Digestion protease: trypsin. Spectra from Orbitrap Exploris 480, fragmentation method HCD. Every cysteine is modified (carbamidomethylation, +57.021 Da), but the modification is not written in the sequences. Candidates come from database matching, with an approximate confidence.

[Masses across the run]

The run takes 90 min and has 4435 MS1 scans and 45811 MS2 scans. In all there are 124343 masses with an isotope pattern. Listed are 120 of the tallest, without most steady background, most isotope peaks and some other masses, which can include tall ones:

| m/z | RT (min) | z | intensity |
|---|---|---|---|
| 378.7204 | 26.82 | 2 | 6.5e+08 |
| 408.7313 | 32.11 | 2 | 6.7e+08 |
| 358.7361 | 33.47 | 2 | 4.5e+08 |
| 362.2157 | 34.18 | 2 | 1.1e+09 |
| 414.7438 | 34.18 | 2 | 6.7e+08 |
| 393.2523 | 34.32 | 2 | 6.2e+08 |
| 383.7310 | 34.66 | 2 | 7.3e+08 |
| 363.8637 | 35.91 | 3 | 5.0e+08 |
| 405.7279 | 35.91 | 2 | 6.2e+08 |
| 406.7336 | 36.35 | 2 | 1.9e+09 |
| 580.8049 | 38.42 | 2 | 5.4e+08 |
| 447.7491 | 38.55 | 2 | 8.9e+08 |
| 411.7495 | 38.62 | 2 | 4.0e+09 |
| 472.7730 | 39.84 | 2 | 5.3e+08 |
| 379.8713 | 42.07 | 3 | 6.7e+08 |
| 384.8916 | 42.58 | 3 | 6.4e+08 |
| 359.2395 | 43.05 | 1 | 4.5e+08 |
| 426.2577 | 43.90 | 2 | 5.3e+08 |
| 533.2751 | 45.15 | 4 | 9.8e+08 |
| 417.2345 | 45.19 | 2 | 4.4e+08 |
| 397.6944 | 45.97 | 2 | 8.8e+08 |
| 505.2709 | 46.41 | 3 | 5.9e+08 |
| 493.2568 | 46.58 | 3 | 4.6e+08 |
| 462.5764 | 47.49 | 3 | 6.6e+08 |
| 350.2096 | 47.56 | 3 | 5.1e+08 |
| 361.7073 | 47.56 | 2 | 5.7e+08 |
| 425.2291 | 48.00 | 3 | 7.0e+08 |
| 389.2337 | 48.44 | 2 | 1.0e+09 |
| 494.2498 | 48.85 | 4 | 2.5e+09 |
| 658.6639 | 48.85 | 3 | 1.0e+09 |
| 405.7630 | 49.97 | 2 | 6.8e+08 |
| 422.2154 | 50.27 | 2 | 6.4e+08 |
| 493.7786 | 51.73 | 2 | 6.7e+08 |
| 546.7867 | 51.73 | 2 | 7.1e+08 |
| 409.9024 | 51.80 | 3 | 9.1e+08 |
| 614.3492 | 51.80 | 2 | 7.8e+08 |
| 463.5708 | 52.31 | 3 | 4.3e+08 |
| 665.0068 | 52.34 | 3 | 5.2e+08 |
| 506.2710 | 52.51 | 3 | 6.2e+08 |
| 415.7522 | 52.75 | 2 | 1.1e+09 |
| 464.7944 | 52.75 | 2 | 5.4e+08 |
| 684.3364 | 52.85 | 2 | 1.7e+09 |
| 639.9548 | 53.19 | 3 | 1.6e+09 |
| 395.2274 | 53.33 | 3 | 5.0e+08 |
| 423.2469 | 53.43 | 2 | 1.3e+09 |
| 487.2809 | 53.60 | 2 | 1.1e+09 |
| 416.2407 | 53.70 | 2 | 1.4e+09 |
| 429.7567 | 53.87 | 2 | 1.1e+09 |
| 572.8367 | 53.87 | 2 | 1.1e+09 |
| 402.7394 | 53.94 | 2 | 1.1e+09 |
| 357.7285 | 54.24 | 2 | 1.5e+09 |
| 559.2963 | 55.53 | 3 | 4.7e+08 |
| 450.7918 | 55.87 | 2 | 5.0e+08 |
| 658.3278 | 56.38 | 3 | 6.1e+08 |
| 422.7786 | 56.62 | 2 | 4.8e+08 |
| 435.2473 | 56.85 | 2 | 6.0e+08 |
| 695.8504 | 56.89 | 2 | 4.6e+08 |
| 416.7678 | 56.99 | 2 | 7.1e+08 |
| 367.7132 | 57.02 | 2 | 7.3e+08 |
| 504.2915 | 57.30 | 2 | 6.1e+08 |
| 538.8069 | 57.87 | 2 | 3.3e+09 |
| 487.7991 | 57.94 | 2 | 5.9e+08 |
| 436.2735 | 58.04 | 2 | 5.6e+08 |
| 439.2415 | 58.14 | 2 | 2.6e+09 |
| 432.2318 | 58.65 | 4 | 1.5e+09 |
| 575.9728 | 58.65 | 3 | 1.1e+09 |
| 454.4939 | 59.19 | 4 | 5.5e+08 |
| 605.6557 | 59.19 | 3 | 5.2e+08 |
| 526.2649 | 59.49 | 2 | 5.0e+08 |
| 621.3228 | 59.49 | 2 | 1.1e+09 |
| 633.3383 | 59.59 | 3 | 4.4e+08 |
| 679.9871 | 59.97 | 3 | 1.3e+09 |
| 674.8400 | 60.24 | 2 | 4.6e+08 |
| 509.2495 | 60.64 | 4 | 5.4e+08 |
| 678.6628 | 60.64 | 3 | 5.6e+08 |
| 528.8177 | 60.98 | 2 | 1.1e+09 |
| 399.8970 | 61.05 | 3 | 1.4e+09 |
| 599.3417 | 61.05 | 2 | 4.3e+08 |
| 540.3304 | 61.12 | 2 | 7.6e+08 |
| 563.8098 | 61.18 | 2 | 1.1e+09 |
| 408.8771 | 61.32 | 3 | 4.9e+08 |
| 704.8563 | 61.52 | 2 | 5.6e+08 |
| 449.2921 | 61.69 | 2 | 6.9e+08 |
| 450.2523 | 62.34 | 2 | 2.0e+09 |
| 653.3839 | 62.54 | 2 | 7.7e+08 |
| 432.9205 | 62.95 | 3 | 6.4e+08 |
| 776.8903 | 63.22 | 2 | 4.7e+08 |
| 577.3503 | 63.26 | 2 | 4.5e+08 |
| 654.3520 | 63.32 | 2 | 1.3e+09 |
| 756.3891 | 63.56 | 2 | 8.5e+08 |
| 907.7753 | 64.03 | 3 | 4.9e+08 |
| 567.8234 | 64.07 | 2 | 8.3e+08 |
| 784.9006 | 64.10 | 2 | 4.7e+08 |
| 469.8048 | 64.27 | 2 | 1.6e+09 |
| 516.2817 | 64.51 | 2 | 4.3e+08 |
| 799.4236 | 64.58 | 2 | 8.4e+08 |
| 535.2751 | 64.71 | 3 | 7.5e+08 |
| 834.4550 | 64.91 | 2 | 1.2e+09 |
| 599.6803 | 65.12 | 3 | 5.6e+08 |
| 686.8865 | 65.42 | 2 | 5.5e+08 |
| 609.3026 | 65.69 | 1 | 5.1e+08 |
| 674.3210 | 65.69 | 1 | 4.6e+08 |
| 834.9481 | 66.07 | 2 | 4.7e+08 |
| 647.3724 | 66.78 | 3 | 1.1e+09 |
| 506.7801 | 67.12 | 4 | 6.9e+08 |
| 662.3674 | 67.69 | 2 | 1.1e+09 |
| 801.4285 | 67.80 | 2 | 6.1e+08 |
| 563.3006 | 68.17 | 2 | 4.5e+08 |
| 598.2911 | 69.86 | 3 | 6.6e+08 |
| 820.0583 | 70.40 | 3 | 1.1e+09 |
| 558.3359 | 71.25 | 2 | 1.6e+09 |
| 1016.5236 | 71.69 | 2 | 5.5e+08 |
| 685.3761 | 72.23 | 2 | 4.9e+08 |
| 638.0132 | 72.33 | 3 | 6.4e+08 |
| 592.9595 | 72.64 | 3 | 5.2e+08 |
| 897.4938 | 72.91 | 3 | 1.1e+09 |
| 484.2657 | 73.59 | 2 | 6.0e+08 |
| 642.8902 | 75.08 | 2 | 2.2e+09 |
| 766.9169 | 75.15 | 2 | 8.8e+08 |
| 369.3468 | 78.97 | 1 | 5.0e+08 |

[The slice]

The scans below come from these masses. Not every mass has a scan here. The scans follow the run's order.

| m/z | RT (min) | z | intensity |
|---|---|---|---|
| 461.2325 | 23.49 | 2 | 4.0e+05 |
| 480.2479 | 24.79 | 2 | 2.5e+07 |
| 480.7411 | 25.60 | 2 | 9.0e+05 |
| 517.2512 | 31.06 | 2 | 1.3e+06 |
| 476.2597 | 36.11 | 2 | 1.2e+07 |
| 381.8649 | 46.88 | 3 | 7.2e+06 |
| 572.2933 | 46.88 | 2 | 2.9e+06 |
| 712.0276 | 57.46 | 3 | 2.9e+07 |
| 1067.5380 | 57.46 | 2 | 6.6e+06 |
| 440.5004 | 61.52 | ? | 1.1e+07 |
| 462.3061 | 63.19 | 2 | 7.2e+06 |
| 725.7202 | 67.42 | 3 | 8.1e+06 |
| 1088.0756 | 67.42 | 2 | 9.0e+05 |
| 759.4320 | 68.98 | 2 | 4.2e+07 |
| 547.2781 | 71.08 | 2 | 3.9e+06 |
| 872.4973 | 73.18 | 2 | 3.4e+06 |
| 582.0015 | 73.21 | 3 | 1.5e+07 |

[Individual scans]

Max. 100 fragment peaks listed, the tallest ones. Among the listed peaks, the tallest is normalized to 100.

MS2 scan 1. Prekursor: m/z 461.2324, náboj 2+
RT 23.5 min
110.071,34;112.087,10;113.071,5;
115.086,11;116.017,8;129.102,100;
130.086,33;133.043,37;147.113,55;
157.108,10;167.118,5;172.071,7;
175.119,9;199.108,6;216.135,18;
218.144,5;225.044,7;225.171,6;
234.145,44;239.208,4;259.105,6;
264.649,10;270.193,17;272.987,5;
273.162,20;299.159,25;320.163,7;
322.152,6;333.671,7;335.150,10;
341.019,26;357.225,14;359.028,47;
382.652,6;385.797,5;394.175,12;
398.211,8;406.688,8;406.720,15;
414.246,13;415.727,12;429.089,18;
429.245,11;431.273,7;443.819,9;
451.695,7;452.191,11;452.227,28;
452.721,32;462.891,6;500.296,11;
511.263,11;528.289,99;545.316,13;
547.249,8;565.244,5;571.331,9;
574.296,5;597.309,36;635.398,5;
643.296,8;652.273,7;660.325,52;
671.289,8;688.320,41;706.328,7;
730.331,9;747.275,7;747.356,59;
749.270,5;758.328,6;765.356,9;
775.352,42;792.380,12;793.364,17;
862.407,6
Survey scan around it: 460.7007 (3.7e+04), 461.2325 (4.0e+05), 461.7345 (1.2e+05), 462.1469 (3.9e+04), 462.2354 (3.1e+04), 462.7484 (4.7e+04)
Leading candidate: RISGNCSK
Confidence: high, 99%
Alternative assignments: none found
Peak assignments:
imm. R-NH3	112.087
y1-H2O	129.102
y1-NH3	130.086
imm. C(cam)	133.043
y1	147.113
internal GN	172.071
y2-H2O	216.135
y2	234.145
internal SGN	259.105
b5++	264.649
b2	270.193
b3	357.225
y3	394.175
b4	414.246
prec-H2O++	452.227
prec-NH3++	452.721
a5	500.296
b5-NH3	511.263
b5	528.289
y5	565.244
y6	652.273
a6	660.325
b6-NH3	671.289
b6	688.320
a7	747.356
b7-NH3	758.328
y7	765.356
b7	775.352

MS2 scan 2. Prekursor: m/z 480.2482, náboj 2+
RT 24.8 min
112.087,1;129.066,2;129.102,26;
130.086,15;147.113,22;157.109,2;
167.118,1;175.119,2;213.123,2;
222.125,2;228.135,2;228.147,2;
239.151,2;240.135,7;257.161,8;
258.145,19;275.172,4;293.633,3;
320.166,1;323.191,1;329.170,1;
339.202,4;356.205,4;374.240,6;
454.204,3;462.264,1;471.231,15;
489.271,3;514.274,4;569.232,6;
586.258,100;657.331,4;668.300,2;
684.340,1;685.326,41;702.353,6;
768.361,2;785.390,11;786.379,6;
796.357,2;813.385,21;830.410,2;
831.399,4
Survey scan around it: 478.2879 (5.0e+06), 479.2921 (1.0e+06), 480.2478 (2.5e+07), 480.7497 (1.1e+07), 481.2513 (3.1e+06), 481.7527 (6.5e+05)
Leading candidate: RAQDDVQK
Confidence: high, 99%
Alternative assignments: none found
Peak assignments:
imm. R-NH3	112.087
y1-H2O	129.102
y1-NH3	130.086
y1	147.113
internal VQ	228.135
b2	228.147
y2-H2O	257.161
y2-NH3	258.145
y2	275.172
b5++	293.633
b3	356.205
y3	374.240
b4-NH3	454.204
b4	471.231
y4	489.271
b5-NH3	569.232
b5	586.258
a6	657.331
b6-NH3	668.300
b6	685.326
a7	785.390
b7-NH3	796.357
b7	813.385

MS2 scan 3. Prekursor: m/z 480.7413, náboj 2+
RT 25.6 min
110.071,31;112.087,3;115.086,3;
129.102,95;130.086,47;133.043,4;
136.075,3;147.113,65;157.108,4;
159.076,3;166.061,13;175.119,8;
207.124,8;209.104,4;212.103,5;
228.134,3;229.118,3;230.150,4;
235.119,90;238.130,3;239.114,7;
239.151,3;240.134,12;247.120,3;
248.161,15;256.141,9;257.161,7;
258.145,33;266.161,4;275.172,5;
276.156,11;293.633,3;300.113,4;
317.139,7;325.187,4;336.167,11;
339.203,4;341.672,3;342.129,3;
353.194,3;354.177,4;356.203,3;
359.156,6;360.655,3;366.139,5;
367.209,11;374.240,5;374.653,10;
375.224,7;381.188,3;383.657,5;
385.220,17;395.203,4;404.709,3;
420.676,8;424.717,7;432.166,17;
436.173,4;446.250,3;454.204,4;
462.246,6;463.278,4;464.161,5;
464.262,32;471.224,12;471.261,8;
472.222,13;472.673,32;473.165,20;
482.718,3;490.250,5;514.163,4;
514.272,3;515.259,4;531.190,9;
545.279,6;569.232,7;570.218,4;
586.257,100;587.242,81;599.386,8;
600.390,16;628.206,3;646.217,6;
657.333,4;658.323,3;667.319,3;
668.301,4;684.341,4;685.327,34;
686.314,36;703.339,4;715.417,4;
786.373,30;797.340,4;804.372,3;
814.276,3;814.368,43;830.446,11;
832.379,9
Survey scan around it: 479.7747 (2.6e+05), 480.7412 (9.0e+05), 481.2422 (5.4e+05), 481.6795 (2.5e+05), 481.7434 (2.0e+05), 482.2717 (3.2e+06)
Compared with scan 2, the neutral mass is about 0.99 Da heavier. Recurring here: that scan's b3, b5, b5++, b6 and y1. Shifted by that mass: that scan's b7 to 814.368, y2 to 276.156, y3 to 375.224, y4 to 490.250.
Leading candidate: RAQDDVQ(+0.98)K
Confidence: fairly high, 90%
Alternative assignments: none found
Peak assignments:
imm. R-NH3	112.087
y1-H2O	129.102
y1-NH3	130.086
y1	147.113
y2-H2O	258.145
y2	276.156
b5++	293.633
b3	356.203
y3	375.224
b4-NH3	454.204
prec-NH3++	472.222
y4	490.250
b5-NH3	569.232
b5	586.257
a6	657.333
b6-H2O	667.319
b6-NH3	668.301
b6	685.327
a7	786.373
b7-NH3	797.340
y7	804.372
b7	814.368

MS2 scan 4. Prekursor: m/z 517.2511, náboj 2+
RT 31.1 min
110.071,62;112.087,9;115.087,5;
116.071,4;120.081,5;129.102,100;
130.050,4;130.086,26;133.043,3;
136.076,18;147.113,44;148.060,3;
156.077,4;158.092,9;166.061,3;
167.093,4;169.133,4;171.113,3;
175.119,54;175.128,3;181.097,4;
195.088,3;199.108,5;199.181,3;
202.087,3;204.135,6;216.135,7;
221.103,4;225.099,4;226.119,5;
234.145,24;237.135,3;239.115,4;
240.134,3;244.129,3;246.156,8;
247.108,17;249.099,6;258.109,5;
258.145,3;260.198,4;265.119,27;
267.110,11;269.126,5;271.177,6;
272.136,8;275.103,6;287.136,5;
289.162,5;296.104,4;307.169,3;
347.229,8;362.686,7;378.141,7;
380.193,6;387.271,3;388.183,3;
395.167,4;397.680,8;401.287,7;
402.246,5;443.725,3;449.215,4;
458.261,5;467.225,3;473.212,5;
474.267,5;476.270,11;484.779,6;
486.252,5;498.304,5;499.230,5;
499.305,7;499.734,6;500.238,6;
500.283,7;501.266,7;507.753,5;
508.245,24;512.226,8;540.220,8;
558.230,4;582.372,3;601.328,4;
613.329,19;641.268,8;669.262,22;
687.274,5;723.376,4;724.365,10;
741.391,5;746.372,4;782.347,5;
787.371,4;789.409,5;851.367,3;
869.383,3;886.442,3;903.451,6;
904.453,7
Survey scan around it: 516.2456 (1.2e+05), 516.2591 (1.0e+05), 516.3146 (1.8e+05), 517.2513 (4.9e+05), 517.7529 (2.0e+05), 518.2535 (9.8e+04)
Leading candidate: EYQHEISK
Confidence: high, 99%
Alternative assignments: none found
Peak assignments:
imm. H	110.071
y1-H2O	129.102
y1-NH3	130.086
imm. Y	136.076
y1	147.113
y2-H2O	216.135
y2	234.145
internal HE-CO	239.115
internal HE-H2O	249.099
a2	265.119
internal HE	267.110
b2-H2O	275.103
y5++	307.169
y3	347.229
y6-NH3++	362.686
internal HEI	380.193
internal QHE	395.167
y7-H2O++	443.725
y4-H2O	458.261
internal HEIS	467.225
y4	476.270
prec-H2O++	508.245
b4-H2O	540.220
b4	558.230
y5	613.329
b5-H2O	669.262
b5	687.274
y6-H2O	723.376
y6-NH3	724.365
y6	741.391
b6-H2O	782.347
b7-H2O	869.383
y7-H2O	886.442
y7	904.453

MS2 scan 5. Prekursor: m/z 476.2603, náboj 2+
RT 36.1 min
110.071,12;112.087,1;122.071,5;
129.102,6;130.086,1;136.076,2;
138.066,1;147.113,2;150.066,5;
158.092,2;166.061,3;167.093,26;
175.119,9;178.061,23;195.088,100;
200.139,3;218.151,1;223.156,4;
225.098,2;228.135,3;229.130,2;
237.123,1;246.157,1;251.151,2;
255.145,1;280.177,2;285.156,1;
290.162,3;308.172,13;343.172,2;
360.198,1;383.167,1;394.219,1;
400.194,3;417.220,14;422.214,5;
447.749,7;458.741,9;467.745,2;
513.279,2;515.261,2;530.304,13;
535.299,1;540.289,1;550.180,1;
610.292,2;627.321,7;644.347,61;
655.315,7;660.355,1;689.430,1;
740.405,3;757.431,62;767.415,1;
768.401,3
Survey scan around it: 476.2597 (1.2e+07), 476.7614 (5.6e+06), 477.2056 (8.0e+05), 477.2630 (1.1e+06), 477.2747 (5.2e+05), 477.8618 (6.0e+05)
Leading candidate: GHINLGNAR
Confidence: high, 99%
Alternative assignments: none found
Peak assignments:
imm. H	110.071
imm. R-NH3	112.087
y1-NH3	158.092
a2	167.093
y1	175.119
b2	195.088
internal IN-CO	200.139
internal HI-CO	223.156
internal IN	228.135
y2-NH3	229.130
y2	246.157
internal HI	251.151
a3	280.177
internal NLG	285.156
b3-H2O	290.162
b3	308.172
y3-NH3	343.172
y3	360.198
a4	394.219
y4-NH3	400.194
y4	417.220
b4	422.214
y8++	447.749
prec-NH3++	467.745
y5-NH3	513.279
y5	530.304
b5	535.299
y6-NH3	627.321
y6	644.347
y7-NH3	740.405
y7	757.431

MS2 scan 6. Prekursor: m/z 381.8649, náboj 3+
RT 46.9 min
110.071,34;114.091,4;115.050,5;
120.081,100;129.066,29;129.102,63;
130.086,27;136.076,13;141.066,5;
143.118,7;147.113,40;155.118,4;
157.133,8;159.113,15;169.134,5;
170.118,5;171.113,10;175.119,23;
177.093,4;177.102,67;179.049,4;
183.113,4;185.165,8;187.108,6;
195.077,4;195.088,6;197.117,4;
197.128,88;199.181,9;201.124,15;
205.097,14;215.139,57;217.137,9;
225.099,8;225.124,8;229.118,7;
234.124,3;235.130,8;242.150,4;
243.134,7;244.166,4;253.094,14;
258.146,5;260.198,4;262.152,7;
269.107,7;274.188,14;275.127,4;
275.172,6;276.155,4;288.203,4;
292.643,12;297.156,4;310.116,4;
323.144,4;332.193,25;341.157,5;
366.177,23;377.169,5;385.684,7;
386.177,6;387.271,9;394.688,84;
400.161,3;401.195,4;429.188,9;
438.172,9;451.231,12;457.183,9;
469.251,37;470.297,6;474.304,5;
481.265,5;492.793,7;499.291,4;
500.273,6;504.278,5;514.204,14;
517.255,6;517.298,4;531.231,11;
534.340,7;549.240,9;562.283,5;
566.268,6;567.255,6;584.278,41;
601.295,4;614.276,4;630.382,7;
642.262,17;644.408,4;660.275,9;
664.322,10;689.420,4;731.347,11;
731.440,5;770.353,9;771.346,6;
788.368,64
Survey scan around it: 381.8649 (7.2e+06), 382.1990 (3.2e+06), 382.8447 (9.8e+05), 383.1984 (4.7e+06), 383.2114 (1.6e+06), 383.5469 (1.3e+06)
Leading candidate: EIIGFDHGQK
Confidence: high, 99%
Alternative assignments: none found
Peak assignments:
imm. H	110.071
imm. F	120.081
y1-H2O	129.102
y1-NH3	130.086
internal IG-CO	143.118
y1	147.113
internal IG	171.113
internal GF-CO	177.102
internal HG	195.088
internal GF	205.097
a2	215.139
internal DH-CO	225.099
b2-H2O	225.124
y4++	235.130
b2	243.134
internal DH	253.094
y2-NH3	258.146
y2	275.172
y5++	292.643
internal DHG	310.116
internal HGQ	323.144
y3	332.193
y6++	366.177
y7-H2O++	385.684
y7-NH3++	386.177
y7++	394.688
internal FDH	400.161
internal DHGQ	438.172
y8++	451.231
internal GFDH	457.183
y4	469.251
y5-H2O	566.268
y5-NH3	567.255
y5	584.278
y6	731.347
y7-H2O	770.353
y7-NH3	771.346
y7	788.368

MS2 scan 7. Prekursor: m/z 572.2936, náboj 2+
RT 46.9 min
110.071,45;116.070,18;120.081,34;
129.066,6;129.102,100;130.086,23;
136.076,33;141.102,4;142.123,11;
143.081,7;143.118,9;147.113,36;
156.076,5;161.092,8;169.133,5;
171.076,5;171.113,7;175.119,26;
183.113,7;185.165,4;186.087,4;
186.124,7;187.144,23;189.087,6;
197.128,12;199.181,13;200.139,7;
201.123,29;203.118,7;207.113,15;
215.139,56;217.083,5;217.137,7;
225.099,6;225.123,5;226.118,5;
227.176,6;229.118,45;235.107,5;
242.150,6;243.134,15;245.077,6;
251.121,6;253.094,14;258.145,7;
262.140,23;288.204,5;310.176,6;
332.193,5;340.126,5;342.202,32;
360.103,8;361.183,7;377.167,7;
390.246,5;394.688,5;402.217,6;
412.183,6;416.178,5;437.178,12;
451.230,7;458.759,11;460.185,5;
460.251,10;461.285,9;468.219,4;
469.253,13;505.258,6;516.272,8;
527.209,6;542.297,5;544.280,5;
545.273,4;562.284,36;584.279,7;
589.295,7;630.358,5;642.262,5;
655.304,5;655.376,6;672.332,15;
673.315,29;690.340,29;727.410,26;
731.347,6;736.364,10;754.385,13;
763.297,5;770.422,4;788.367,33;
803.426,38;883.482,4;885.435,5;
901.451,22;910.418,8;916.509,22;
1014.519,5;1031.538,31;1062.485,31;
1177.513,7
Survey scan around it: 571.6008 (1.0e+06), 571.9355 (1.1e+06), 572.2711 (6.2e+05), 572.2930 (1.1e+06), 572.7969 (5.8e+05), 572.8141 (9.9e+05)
Same neutral mass as scan 6, at another charge and at about the same time. The peaks in common include that scan's y1, y3, y4, y5, y6, y7, y7++ and y8++.
Leading candidate: EIIGFDHGQK
Confidence: high, 99%
Alternative assignments: none found
Peak assignments:
imm. H	110.071
imm. F	120.081
y1-H2O	129.102
y1-NH3	130.086
y1	147.113
a2	215.139
b2-H2O	225.123
b2	243.134
y2-NH3	258.145
y3	332.193
y7++	394.688
y8++	451.230
y4	469.253
b5-H2O	542.297
y5	584.279
y6	731.347
y7	788.367
y8	901.451
Likely interfering peptide: IDLLQGKDDK, 2+, precursor 572.81. Ions: b2 229.118, y2 262.140, b3 342.202, y3 377.167, y4 505.258, y5 562.284, y6 690.340, y7 803.426, b8 883.482, y8 916.509, y9 1031.538

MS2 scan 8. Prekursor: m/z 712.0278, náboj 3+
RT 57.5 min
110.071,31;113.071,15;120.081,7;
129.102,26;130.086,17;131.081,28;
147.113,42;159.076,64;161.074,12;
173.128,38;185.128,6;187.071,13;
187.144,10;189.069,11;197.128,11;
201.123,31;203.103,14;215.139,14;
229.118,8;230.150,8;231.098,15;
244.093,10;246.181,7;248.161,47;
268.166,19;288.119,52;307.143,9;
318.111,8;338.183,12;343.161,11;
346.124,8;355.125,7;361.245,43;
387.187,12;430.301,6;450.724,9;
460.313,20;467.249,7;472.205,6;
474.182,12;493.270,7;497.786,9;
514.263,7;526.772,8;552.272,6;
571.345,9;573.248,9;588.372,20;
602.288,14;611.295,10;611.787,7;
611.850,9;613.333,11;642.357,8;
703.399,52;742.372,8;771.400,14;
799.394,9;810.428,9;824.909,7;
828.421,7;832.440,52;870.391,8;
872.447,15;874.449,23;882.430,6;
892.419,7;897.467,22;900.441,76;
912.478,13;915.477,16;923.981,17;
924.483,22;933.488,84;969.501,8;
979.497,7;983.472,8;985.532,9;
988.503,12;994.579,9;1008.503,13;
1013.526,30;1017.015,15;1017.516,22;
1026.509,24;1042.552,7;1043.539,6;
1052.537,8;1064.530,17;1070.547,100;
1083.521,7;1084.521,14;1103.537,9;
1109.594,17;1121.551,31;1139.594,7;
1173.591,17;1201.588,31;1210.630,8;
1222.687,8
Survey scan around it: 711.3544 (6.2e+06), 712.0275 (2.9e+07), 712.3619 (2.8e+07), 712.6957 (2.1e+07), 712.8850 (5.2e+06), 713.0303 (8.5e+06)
Leading candidate: TGEVVREELGMTEDQVLTK
Confidence: high, 99%
Alternative assignments: none found
Peak assignments:
y1-H2O	129.102
y1-NH3	130.086
a2	131.081
y1	147.113
b2	159.076
internal GM-CO	161.074
internal GE	187.071
internal GM	189.069
internal EV-CO	201.123
internal TE-CO	203.103
internal EV	229.118
y2-H2O	230.150
internal TE	231.098
internal DQ	244.093
y2	248.161
b3	288.119
internal DQV	343.161
internal TED	346.124
y3	361.245
b4	387.187
b8++	450.724
y4	460.313
y8++	467.249
internal EDQV	472.205
internal TEDQ	474.182
internal VREE	514.263
b10-H2O++	526.772
y10-H2O++	552.272
y5-NH3	571.345
y5	588.372
b6	642.357
y6	703.399
b7	771.400
y14++	824.909
y7	832.440
a8	872.447
y15++	874.449
b8-H2O	882.430
b8	900.441
y8-H2O	915.477
y16++	923.981
y16++ isotope	924.483
y8	933.488
y17-H2O++	979.497
a9	985.532
y17++	988.503
y18-NH3++	1008.503
b9	1013.526
y18++	1017.015
y18++ isotope	1017.516
a10	1042.552
b10-H2O	1052.537
y9	1064.530
b10	1070.547
y10-H2O	1103.537
y10	1121.551
a11	1173.591
b11	1201.588
Likely interfering peptide: LTALESGSATVTFK, 2+, precursor 712.89. Ions: b2 215.139, y9 897.467, y10 1026.509, y11 1139.594, y12 1210.630

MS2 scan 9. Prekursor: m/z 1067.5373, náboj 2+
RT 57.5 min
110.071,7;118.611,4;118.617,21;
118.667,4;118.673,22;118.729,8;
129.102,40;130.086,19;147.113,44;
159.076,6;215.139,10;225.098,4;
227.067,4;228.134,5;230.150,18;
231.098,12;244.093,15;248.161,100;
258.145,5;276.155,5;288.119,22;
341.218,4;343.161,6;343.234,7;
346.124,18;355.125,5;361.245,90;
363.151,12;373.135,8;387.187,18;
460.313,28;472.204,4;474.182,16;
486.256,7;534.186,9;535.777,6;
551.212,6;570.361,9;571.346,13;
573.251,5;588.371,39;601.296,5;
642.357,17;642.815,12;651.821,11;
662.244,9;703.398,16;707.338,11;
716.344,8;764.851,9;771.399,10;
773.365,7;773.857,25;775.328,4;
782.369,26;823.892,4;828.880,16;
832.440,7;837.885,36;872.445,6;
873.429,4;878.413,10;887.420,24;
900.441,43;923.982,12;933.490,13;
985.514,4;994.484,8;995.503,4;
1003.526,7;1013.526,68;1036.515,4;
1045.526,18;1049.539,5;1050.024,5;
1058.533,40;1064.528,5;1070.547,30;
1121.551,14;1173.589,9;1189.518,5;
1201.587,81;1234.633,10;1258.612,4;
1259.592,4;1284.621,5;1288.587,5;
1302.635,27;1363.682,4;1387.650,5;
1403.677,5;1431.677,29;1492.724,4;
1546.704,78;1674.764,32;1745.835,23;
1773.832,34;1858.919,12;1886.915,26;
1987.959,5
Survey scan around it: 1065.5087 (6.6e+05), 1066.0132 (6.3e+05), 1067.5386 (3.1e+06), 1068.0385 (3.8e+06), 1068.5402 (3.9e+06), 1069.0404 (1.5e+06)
Same neutral mass as scan 8, in a different charge state and at about the same time. The peaks in common include scan 8's y4, y5, y6, y7, y8, y9, y10 and y16++.
Leading candidate: TGEVVREELGMTEDQVLTK
Confidence: high, 99%
Alternative assignments: none found
Peak assignments:
y1-H2O	129.102
y1-NH3	130.086
y1	147.113
b2	159.076
internal LT	215.139
internal QV	228.134
y2-H2O	230.150
internal TE	231.098
internal DQ	244.093
y2	248.161
b3	288.119
internal QVL	341.218
internal DQV	343.161
y3-H2O	343.234
internal TED	346.124
internal EDQ-H2O	355.125
y3	361.245
internal EDQ	373.135
b4	387.187
y4	460.313
internal EDQV	472.204
internal TEDQ	474.182
b5	486.256
b10++	535.777
y5-H2O	570.361
y5-NH3	571.346
y5	588.371
b11++	601.296
b6	642.357
b12-H2O++	642.815
b12++	651.821
y6	703.398
b13-H2O++	707.338
b13++	716.344
b14-H2O++	764.851
b7	771.399
b14++	773.857
b15-H2O++	828.880
y7	832.440
b15++	837.885
a8	872.445
b16-H2O++	878.413
b16++	887.420
b8	900.441
y16++	923.982
y8	933.490
b18++	994.484
b9	1013.526
prec-H2O++	1058.533
y9	1064.528
b10	1070.547
y10	1121.551
a11	1173.589
b11	1201.587
y11	1234.633
b12-H2O	1284.621
b12	1302.635
y12	1363.682
a13	1403.677
b13	1431.677
y13	1492.724
b14	1546.704
b15	1674.764
a16	1745.835
b16	1773.832
a17	1858.919
b17	1886.915
b18	1987.959

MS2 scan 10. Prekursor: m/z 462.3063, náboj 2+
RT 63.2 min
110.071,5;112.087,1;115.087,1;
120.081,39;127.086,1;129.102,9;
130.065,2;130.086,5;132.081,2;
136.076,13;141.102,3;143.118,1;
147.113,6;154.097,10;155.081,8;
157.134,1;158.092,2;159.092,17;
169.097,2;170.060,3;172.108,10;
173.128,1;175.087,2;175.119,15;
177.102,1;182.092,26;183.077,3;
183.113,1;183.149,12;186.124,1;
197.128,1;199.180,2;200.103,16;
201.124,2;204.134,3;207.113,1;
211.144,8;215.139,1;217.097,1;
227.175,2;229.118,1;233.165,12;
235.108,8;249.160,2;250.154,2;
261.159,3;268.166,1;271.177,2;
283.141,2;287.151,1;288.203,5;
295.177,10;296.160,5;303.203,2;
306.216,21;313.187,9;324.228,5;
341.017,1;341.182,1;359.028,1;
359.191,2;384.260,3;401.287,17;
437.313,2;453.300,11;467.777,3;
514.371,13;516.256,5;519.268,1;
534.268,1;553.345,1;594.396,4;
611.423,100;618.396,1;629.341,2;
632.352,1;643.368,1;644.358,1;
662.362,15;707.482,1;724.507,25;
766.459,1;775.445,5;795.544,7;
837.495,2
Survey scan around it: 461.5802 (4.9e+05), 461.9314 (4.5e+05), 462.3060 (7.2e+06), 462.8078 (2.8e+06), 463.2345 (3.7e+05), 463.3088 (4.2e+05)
Leading candidate: QALPILLR
Confidence: high, 99%
Alternative assignments: none found
Peak assignments:
imm. R-NH3	112.087
y1-NH3	158.092
a2	172.108
y1	175.119
b2-H2O	182.092
b2-NH3	183.077
internal LP-CO	183.149
internal IL-CO	199.180
b2	200.103
internal LP	211.144
internal IL	227.175
y2-NH3	271.177
y2	288.203
b3-H2O	295.177
b3-NH3	296.160
y5++	306.216
b3	313.187
internal LPI	324.228
y3-NH3	384.260
y3	401.287
internal LPIL	437.313
prec-H2O++	453.300
y4	514.371
y5-NH3	594.396
y5	611.423
b6-H2O	618.396
y6-NH3	707.482
y6	724.507
y7	795.544

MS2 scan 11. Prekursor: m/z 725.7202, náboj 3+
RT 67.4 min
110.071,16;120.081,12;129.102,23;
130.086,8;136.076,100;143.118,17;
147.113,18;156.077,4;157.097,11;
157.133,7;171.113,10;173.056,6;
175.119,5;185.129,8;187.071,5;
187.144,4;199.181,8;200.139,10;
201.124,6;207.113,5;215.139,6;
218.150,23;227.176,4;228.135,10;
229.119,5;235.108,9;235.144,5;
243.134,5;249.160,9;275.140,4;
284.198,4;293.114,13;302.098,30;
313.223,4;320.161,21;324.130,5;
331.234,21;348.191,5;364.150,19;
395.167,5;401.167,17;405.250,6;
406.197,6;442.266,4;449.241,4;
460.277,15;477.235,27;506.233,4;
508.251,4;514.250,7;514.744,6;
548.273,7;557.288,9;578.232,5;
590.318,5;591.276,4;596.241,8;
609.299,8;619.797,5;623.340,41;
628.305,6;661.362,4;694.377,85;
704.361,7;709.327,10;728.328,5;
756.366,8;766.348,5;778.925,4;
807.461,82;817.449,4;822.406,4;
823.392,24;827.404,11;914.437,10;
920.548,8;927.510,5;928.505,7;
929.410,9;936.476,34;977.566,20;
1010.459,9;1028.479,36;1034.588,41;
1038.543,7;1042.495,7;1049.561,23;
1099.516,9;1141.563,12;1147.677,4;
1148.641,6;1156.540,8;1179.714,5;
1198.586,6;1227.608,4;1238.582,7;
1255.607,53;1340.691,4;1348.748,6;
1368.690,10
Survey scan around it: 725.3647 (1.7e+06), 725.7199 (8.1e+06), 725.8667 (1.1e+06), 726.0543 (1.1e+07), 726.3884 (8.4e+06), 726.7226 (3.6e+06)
Leading candidate: VGYLGEHASNLGGIIAYEIAK
Confidence: high, 99%
Alternative assignments: none found
Peak assignments:
imm. H	110.071
a2	129.102
y1-NH3	130.086
imm. Y	136.076
internal LG-CO	143.118
y1	147.113
b2	157.097
internal IA-CO	157.133
internal LG	171.113
internal IA	185.129
internal GE	187.071
internal II-CO	199.181
y2-H2O	200.139
y2-NH3	201.124
internal AY-CO	207.113
internal EI-CO	215.139
y2	218.150
internal II	227.176
internal NL	228.135
internal AY	235.108
internal EI	243.134
internal GII	284.198
internal YE	293.114
y3-H2O	313.223
b3	320.161
internal GEH	324.130
y3	331.234
internal IAY	348.191
internal AYE	364.150
internal GEHA	395.167
internal YEI	406.197
y4-H2O	442.266
y4	460.277
internal IAYE	477.235
b10-NH3++	506.233
b10++	514.744
b13-NH3++	619.797
y5	623.340
b13++	628.305
y6	694.377
b7	756.366
y15++	778.925
y7	807.461
b8	827.404
b9	914.437
y8	920.548
y18++	928.505
y9	977.566
b10	1028.479
y10	1034.588
y20++	1038.543
b11	1141.563
y11	1147.677
b12	1198.586
a13	1227.608
b13-NH3	1238.582
b13	1255.607
a14	1340.691
y13	1348.748
b14	1368.690

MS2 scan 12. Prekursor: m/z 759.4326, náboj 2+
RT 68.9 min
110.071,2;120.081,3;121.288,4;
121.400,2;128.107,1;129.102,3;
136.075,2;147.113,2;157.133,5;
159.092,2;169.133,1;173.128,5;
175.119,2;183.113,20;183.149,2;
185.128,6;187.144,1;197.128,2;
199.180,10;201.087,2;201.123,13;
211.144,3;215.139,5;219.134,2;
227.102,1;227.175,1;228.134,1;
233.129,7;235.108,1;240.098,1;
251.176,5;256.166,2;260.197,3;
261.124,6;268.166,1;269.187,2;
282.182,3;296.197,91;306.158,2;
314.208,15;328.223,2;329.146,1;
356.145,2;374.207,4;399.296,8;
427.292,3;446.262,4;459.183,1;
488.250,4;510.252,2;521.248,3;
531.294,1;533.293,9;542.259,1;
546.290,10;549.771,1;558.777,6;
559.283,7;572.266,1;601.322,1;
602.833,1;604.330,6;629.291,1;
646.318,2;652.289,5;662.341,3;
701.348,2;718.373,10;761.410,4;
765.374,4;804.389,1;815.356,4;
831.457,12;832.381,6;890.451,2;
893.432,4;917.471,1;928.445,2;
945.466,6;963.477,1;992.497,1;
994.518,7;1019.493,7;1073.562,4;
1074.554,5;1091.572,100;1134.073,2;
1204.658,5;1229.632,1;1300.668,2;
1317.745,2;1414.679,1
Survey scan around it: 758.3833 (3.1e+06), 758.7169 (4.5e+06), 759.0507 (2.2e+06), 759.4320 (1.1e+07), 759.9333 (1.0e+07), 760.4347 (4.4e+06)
Leading candidate: VTLIPYLNASGELK
Confidence: high, 99%
Alternative assignments: none found
Peak assignments:
y1-H2O	129.102
imm. Y	136.075
y1	147.113
a2	173.128
b2-H2O	183.113
internal IP-CO	183.149
internal TL-CO	187.144
internal TL-H2O	197.128
internal LI-CO	199.180
b2	201.123
internal IP	211.144
internal TL	215.139
internal LI	227.175
internal LN	228.134
internal PY-CO	233.129
y2	260.197
internal PY	261.124
b3-H2O	296.197
b3	314.208
internal TLI	328.223
internal IPY	374.207
a4	399.296
b4	427.292
y4	446.262
internal PYLN	488.250
y5	533.293
y10++	546.290
y11++	602.833
y6	604.330
internal PYLNAS	646.318
y7-NH3	701.348
y7	718.373
y8	831.457
y9	994.518
y10-H2O	1073.562
y10-NH3	1074.554
y10	1091.572
y11	1204.658
y12	1317.745

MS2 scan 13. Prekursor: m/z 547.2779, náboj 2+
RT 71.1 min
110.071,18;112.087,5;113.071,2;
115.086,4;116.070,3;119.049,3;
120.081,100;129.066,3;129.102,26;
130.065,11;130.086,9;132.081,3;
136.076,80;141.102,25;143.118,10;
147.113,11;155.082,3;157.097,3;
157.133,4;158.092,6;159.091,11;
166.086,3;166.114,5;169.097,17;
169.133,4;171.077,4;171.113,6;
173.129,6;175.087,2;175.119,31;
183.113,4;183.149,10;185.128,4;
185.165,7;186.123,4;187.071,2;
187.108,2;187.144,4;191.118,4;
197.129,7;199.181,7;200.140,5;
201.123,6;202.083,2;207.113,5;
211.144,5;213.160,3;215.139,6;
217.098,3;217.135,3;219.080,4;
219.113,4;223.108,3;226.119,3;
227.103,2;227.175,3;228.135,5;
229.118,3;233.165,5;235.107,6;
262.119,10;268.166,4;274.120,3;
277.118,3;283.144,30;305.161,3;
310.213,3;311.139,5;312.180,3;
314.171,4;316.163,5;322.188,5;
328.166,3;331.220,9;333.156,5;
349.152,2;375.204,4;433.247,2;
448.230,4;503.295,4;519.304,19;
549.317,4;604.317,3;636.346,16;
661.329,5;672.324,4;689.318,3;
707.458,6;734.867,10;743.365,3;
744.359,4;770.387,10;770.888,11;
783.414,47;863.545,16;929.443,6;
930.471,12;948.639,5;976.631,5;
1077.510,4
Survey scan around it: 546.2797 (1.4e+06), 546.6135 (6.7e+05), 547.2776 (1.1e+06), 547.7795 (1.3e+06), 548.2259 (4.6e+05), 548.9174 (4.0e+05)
Leading candidate: YFFSNLFR
Confidence: fairly high, 95%
Alternative assignments: none found
Peak assignments:
imm. R-NH3	112.087
imm. F	120.081
imm. Y	136.076
y1-NH3	158.092
y1	175.119
a2	283.144
y2-NH3	305.161
b2	311.139
y2	322.188
internal FSN	349.152
internal NLF	375.204
y4	549.317
y5	636.346
y6	783.414

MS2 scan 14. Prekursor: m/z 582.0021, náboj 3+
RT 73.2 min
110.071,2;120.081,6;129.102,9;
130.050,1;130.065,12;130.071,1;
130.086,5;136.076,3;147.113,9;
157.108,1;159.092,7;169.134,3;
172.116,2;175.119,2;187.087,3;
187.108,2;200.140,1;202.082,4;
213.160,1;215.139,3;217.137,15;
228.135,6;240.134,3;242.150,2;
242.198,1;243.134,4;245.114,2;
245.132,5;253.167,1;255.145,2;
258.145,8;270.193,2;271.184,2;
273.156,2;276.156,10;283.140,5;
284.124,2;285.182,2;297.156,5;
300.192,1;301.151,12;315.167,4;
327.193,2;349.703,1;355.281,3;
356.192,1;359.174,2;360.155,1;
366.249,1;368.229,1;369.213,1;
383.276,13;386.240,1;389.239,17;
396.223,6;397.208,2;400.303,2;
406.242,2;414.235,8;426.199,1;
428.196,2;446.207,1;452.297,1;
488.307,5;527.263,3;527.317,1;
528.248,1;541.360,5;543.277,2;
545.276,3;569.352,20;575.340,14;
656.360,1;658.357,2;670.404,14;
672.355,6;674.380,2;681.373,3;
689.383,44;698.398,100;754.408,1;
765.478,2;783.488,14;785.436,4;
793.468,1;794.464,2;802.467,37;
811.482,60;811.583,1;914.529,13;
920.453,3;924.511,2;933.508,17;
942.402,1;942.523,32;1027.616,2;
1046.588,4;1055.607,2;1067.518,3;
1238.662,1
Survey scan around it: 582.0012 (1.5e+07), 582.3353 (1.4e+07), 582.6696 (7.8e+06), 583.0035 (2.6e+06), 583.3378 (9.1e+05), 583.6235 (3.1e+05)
Leading candidate: RILWELMINSVIEK
Confidence: high, 99%
Alternative assignments: none found
Peak assignments:
y1-H2O	129.102
y1-NH3	130.086
y1	147.113
imm. W	159.092
internal SV	187.108
internal IN-CO	200.140
internal NS	202.082
internal VI	213.160
internal EL-CO	215.139
internal LM-CO	217.137
internal IN	228.135
a2	242.198
internal EL	243.134
internal LM	245.132
b2-NH3	253.167
y2-H2O	258.145
b2	270.193
y2	276.156
internal NSV-H2O	283.140
b4++	285.182
internal INS-H2O	297.156
internal SVI	300.192
internal NSV	301.151
internal INS	315.167
b5++	349.703
a3	355.281
internal MIN	359.174
b3-NH3	366.249
b3	383.276
y3	389.239
b6++	406.242
internal INSV	414.235
internal MINS	446.207
y4	488.307
a4	541.360
b4	569.352
y5	575.340
a5	670.404
y6-NH3	672.355
y6	689.383
b5	698.398
a6	783.488
y7-NH3	785.436
b6-H2O	793.468
y7	802.467
b6	811.482
a7	914.529
b7-H2O	924.511
y8	933.508
b7	942.523
a8	1027.616
y9	1046.588
b8	1055.607
b10-H2O	1238.662

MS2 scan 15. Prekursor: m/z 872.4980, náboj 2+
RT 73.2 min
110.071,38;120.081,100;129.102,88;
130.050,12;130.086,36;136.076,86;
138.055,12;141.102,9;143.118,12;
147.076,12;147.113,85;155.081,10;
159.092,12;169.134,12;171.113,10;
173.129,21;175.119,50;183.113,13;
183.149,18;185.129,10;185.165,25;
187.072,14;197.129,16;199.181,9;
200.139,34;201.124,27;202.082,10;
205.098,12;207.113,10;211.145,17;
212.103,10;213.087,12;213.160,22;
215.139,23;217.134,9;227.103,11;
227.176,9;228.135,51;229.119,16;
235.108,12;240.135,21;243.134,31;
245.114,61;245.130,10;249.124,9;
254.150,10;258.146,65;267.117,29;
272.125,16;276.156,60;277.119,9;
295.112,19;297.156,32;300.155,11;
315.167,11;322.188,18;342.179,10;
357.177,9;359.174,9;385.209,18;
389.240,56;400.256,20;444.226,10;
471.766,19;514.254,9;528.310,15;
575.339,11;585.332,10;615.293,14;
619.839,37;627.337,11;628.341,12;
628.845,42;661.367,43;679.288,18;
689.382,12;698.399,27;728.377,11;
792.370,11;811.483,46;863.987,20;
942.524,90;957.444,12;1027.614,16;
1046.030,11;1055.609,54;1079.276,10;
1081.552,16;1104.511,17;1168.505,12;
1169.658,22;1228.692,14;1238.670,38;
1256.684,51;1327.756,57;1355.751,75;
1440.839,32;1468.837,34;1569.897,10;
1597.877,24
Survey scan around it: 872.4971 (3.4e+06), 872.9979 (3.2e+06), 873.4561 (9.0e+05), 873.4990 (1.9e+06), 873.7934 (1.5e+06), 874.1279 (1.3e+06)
The same neutral mass as scan 14, at another charge and at about the same time. Shared peaks include scan 14's b6, b7, b8, y1, y2, y3, y5 and y6.
Leading candidate: RILWELMINSVIEK
Confidence: high, 99%
Alternative assignments: none found
Peak assignments:
y1-H2O	129.102
y1-NH3	130.086
y1	147.113
imm. W	159.092
y2-H2O	258.146
y2	276.156
internal INS-H2O	297.156
internal INS	315.167
internal MIN	359.174
y3	389.240
b7++	471.766
b8++	528.310
y5	575.339
b9++	585.332
b10-H2O++	619.839
b10++	628.845
y6	689.382
b5	698.399
b6	811.483
prec-NH3++	863.987
b7	942.524
a8	1027.614
b8	1055.609
b9	1169.658
a10	1228.692
b10-H2O	1238.670
b10	1256.684
a11	1327.756
b11	1355.751
a12	1440.839
b12	1468.837
b13	1597.877

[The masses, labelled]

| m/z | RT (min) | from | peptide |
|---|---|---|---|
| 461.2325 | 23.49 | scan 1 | RISGNCSK |
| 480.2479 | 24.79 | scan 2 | RAQDDVQK |
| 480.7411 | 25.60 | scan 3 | RAQDDVQ(+0.98)K |
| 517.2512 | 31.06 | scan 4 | EYQHEISK |
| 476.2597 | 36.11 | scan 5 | GHINLGNAR |
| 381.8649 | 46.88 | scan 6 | EIIGFDHGQK |
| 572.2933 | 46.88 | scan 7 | EIIGFDHGQK |
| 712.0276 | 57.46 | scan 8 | TGEVVREELGMTEDQVLTK |
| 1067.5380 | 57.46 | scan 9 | TGEVVREELGMTEDQVLTK |
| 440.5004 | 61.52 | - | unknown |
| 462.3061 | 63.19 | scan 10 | QALPILLR |
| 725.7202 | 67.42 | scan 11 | VGYLGEHASNLGGIIAYEIAK |
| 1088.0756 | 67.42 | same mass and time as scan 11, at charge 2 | VGYLGEHASNLGGIIAYEIAK |
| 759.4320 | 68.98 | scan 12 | VTLIPYLNASGELK |
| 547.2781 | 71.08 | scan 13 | YFFSNLFR |
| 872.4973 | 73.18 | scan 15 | RILWELMINSVIEK |
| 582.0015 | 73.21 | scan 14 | RILWELMINSVIEK |